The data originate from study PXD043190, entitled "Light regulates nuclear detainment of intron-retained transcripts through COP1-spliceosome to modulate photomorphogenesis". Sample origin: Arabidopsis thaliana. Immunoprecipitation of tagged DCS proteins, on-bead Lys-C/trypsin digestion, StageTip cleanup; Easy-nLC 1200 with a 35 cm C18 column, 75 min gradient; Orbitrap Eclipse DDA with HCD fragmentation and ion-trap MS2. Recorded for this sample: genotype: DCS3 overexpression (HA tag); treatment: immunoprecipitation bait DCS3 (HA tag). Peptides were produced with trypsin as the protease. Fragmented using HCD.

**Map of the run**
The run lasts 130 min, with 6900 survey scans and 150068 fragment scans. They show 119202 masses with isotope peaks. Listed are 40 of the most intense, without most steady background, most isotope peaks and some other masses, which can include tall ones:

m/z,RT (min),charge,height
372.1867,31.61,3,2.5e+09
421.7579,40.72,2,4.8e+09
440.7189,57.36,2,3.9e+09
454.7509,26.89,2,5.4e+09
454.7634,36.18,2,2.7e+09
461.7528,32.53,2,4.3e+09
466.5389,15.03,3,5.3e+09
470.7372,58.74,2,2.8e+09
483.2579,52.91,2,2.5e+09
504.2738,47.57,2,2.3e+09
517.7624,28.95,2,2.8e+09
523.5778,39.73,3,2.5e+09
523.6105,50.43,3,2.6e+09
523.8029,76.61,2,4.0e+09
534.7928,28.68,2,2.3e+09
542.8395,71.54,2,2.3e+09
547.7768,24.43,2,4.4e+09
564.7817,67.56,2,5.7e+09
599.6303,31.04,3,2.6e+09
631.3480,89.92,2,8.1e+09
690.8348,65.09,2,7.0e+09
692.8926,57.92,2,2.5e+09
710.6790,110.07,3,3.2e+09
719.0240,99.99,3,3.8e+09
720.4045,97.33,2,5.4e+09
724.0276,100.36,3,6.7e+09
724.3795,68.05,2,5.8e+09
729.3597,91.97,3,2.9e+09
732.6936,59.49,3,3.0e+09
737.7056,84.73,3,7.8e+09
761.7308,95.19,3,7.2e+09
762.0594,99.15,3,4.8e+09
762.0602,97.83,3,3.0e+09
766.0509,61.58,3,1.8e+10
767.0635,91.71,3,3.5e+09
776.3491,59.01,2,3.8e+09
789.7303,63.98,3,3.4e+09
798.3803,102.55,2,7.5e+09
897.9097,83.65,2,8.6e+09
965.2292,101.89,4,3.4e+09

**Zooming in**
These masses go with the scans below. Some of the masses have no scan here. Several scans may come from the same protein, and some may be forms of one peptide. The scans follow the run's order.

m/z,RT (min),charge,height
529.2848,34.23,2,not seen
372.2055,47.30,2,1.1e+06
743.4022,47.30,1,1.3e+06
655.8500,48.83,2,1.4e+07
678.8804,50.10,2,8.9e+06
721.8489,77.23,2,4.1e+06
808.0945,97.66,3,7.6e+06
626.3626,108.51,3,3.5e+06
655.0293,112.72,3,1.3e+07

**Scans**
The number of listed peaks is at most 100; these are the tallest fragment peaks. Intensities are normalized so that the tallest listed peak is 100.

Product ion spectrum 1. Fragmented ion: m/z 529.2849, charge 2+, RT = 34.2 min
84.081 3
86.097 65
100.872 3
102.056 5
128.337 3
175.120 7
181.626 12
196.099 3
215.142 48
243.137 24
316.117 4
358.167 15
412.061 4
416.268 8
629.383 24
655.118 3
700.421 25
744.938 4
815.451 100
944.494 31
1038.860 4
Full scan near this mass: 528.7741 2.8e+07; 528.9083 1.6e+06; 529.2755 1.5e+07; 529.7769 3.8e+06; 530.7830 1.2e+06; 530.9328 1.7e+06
Interpretation: IEDAVNAAVR, 99%
From: Cytosolic enolase 3 (ENO3, Q9ZW34)
Annotation:
86.097  L/I immonium
102.056  E immonium
175.120  y1
215.142  a2
243.137  b2
316.117  int(EDA)
358.167  b3
416.268  y4
629.383  y6
700.421  y7
815.451  y8
944.494  y9

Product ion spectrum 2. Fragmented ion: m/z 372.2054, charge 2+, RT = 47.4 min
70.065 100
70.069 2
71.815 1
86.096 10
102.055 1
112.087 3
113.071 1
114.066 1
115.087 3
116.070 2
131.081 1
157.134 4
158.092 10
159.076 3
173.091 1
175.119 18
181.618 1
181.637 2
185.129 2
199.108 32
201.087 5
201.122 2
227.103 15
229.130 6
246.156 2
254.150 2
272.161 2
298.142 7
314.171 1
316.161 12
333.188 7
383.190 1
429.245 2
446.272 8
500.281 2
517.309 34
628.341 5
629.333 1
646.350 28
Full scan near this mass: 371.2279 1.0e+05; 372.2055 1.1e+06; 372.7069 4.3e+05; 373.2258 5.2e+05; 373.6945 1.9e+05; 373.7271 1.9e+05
Interpretation: PEAISAR, 99%
From: Protoporphyrinogen oxidase 1, chloroplastic (PPOX1, P55826)
Annotation:
70.065  P immonium
86.096  L/I immonium
102.055  E immonium
112.087  R-NH3 immonium
131.081  int(SA-CO)
157.134  int(AI-CO)
158.092  y1-NH3
159.076  int(SA)
173.091  int(EA-CO)
175.119  y1
185.129  int(AI)
199.108  a2
201.087  int(EA)
201.122  int(IS)
227.103  b2
229.130  y2-NH3
246.156  y2
254.150  int(AIS-H2O)
272.161  int(AIS)
298.142  b3
314.171  int(EAI)
316.161  y3-NH3
333.188  y3
429.245  y4-NH3
446.272  y4
500.281  y5-NH3
517.309  y5
628.341  y6-H2O
646.350  y6

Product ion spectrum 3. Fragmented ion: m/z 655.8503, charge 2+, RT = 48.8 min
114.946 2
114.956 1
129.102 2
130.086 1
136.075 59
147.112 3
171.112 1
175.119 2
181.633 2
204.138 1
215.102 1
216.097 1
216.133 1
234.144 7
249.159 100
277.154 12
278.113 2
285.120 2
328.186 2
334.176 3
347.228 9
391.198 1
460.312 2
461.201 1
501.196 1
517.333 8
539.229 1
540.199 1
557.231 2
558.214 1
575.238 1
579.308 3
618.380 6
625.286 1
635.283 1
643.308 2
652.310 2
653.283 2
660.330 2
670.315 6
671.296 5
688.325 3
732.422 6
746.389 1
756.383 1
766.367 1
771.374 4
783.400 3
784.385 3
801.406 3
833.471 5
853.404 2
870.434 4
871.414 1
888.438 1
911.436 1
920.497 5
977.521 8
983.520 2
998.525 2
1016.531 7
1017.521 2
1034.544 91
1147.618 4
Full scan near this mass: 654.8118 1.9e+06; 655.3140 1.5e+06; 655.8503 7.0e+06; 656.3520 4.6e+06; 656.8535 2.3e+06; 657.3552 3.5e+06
Interpretation: YIGGSTNTGILSK, 99%
From: Protoporphyrinogen oxidase 1, chloroplastic (PPOX1, P55826)
Annotation:
129.102  y1-H2O
130.086  y1-NH3
136.075  Y immonium
147.112  y1
171.112  int(IG)
216.097  int(TN)
216.133  y2-H2O
234.144  y2
249.159  a2
277.154  b2
334.176  b3
347.228  y3
391.198  b4
460.312  y4
517.333  y5
618.380  y6
732.422  y7
833.471  y8
920.497  y9
977.521  y10
1016.531  y11-H2O
1017.521  y11-NH3
1034.544  y11
1147.618  y12

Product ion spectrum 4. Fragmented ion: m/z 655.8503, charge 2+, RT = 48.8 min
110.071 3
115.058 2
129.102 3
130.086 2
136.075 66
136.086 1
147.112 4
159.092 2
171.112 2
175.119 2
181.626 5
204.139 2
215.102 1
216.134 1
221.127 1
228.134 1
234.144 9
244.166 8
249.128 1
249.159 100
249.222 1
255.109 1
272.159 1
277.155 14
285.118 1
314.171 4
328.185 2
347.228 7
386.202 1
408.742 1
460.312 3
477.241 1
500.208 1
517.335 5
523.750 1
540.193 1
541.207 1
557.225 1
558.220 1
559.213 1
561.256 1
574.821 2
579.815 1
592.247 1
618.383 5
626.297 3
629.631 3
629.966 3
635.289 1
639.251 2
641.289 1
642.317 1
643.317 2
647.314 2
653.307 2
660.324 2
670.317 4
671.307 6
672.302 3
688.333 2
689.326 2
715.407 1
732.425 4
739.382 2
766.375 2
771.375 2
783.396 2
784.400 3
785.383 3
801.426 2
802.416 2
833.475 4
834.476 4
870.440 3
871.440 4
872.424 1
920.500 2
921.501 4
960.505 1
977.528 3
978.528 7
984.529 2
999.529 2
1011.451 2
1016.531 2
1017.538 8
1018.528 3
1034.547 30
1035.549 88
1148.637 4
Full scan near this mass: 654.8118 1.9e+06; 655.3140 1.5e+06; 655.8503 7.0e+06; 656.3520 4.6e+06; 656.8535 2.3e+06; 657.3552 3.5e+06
Same precursor as scan 3 and at about the same time. The peaks in common include scan 3's y4, y5, y6, y7, y8, y9, y10 and y11.
Interpretation: YIGGSTNTGILSK, 99%
From: Protoporphyrinogen oxidase 1, chloroplastic (PPOX1, P55826)
Annotation:
129.102  y1-H2O
130.086  y1-NH3
136.075  Y immonium
147.112  y1
171.112  int(IG)
216.134  y2-H2O
228.134  int(IGG)
234.144  y2
249.159  a2
272.159  int(TGI)
277.155  b2
347.228  y3
386.202  int(NTGI)
460.312  y4
517.335  y5
618.383  y6
732.425  y7
833.475  y8
834.476  y8 isotope
920.500  y9
960.505  y10-NH3
977.528  y10
1016.531  y11-H2O
1034.547  y11

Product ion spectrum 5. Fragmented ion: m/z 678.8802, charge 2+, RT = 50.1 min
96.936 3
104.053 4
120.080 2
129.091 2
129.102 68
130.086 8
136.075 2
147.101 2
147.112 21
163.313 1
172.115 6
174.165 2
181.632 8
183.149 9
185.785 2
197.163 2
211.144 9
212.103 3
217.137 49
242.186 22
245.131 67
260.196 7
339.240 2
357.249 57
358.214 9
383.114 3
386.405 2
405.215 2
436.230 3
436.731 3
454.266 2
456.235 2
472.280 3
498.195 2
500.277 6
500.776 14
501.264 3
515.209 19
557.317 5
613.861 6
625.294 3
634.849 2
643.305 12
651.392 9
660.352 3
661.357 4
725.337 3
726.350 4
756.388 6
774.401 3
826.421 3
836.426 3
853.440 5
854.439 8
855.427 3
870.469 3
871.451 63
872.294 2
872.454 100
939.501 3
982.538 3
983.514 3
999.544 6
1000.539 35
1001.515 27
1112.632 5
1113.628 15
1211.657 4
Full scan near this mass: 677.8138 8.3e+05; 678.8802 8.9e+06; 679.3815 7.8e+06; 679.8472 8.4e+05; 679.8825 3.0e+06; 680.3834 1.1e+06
Interpretation: MLIKPNSTDPLK, 99%
From: Protoporphyrinogen oxidase 1, chloroplastic (PPOX1, P55826)
Annotation:
104.053  M immonium
129.102  y1-H2O
130.086  y1-NH3
147.112  y1
183.149  int(PL-CO)
211.144  int(PL)
212.103  int(PN)
217.137  a2
242.186  y2-H2O
245.131  b2
260.196  y2
339.240  y3-H2O
357.249  y3
358.214  b3
436.230  y8++
454.266  y4-H2O
472.280  y4
500.277  y9++
515.209  int(PNSTD)
660.352  y6
756.388  y7-H2O
774.401  y7
853.440  y8-H2O
871.451  y8
999.544  y9
1112.632  y10

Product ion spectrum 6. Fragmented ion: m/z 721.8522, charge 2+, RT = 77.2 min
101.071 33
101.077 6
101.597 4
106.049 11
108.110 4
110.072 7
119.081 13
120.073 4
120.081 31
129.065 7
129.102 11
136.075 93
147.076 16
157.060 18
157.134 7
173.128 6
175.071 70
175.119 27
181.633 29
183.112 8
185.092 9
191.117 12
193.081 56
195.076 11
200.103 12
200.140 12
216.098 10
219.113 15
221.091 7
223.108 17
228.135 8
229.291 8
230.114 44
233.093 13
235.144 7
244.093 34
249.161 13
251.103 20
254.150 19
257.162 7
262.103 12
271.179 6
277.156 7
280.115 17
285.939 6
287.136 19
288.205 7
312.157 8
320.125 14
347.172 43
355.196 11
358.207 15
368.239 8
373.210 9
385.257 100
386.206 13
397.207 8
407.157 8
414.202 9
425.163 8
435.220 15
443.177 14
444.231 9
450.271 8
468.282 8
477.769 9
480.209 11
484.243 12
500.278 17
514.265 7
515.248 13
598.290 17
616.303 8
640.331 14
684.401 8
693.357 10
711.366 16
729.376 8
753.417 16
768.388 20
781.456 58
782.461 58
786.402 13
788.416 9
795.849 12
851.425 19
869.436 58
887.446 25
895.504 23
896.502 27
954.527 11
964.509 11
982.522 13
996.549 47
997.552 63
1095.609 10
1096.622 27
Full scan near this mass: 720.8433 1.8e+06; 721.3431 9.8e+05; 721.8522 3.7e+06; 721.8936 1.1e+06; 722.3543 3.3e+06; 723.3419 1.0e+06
Interpretation: TQGVETLGTIYSSS, 99%
From: Protoporphyrinogen oxidase 1, chloroplastic (PPOX1, P55826)
Annotation:
101.071  Q immonium
106.049  y1
136.075  Y immonium
175.071  y2-H2O
193.081  y2
230.114  b2
262.103  y3-H2O
280.115  y3
287.136  b3
358.207  a4
373.210  int(TLGT)
386.206  b4
414.202  int(QGVE)
425.163  y4-H2O
443.177  y4
515.248  b5
598.290  b6-H2O
616.303  b6
711.366  b7-H2O
729.376  b7
768.388  b8-H2O
786.402  b8
869.436  b9-H2O
887.446  b9
982.522  b10-H2O

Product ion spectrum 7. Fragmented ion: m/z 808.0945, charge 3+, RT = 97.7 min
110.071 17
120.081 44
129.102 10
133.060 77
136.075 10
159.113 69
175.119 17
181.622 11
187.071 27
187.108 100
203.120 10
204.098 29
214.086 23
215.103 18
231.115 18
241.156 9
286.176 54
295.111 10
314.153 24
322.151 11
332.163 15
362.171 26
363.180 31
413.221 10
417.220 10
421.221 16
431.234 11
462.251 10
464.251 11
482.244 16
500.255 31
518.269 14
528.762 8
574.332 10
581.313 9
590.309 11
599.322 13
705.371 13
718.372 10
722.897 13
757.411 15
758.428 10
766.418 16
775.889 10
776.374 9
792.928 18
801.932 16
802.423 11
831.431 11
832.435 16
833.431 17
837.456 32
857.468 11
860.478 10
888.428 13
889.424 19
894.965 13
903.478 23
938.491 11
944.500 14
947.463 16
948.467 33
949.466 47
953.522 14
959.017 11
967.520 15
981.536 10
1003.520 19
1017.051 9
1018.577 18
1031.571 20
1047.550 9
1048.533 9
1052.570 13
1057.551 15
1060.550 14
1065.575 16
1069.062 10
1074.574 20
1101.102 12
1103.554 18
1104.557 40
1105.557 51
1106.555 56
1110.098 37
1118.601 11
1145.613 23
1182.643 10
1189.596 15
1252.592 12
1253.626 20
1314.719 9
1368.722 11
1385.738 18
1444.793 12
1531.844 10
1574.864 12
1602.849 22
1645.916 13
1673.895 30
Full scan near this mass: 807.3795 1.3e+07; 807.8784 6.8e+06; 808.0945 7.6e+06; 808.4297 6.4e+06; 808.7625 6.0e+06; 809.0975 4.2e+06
Interpretation: SVVMTVPSHVASGLLRPLSESAAN, 99%
From: Protoporphyrinogen oxidase 1, chloroplastic (PPOX1, P55826)
Annotation:
110.071  H immonium
133.060  y1
159.113  a2
187.071  y2-NH3
187.108  b2
204.098  y2
286.176  b3
314.153  int(VMT-H2O)
322.151  int(PSH)
332.163  int(VMT)
362.171  y4
417.220  b4
421.221  int(VPSH)
431.234  int(VVMT)
500.255  b5-H2O
518.269  b5
599.322  b6-H2O
802.423  p-NH3+++
857.468  b17-H2O++
894.965  y18-NH3++
903.478  y18++
938.491  b9
944.500  y19-NH3++
1003.520  y20++
1057.551  y10
1060.550  y21-NH3++
1065.575  b21-H2O++
1069.062  y21++
1074.574  b21++
1101.102  b22-H2O++
1110.098  b22++
1118.601  y22++
1145.613  b23++
1314.719  y13
1368.722  y14-NH3
1385.738  y14

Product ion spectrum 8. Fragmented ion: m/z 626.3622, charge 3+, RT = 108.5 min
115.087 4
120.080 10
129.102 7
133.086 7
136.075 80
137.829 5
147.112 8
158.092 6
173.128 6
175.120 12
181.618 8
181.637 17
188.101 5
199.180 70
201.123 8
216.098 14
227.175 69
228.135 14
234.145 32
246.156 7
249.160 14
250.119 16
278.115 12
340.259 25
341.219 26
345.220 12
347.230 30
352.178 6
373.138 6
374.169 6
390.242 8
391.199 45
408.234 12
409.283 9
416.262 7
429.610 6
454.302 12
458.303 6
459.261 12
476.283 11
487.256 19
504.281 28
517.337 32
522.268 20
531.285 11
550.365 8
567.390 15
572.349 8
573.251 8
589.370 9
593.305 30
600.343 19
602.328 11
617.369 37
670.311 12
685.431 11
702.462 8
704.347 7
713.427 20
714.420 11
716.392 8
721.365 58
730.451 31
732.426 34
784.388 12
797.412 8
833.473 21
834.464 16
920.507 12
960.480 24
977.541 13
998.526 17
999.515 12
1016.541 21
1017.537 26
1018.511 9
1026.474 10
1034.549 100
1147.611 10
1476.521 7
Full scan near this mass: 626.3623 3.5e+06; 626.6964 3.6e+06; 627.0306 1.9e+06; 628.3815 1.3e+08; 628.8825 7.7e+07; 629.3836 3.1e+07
Against scan 3, the neutral mass is about 566.38 Da heavier. Recurring here: that scan's y1, y2, y3, y5, y7, y8, y9 and y11.
Interpretation: ILLLNYIGGSTNTGILSK, 99%
From: Protoporphyrinogen oxidase 1, chloroplastic (PPOX1, P55826)
Annotation:
129.102  y1-H2O
136.075  Y immonium
147.112  y1
173.128  int(LS-CO)
188.101  int(TN-CO)
199.180  a2
201.123  int(LS)
216.098  int(TN)
227.175  b2
228.135  int(LN)
234.145  y2
250.119  int(NY-CO)
278.115  int(NY)
340.259  b3
341.219  int(LLN)
347.230  y3
374.169  int(TNTG)
391.199  int(LNY)
408.234  y8-H2O++
454.302  int(LLLN)
504.281  int(LLNY)
517.337  y5
550.365  b5-NH3
567.390  b5
713.427  b6-NH3
714.420  y7-H2O
730.451  b6
732.426  y7
833.473  y8
920.507  y9
1016.541  y11-H2O
1017.537  y11-H2O isotope
1034.549  y11

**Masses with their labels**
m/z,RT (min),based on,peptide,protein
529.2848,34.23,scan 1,IEDAVNAAVR,ENO3
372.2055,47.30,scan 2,PEAISAR,PPOX1
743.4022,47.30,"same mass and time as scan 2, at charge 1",PEAISAR,PPOX1
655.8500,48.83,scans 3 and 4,YIGGSTNTGILSK,PPOX1
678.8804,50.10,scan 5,MLIKPNSTDPLK,PPOX1
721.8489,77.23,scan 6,TQGVETLGTIYSSS,PPOX1
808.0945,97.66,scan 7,SVVMTVPSHVASGLLRPLSESAAN,PPOX1
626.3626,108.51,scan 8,ILLLNYIGGSTNTGILSK,PPOX1
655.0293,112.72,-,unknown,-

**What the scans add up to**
- Scans 2, 3, 4, 5, 6, 7 and 8: 6 peptides of Protoporphyrinogen oxidase 1, chloroplastic (PPOX1, P55826). These scans cover residues 287-293, 332-355, 397-410, 421-438 and 454-465 of its 537 residues.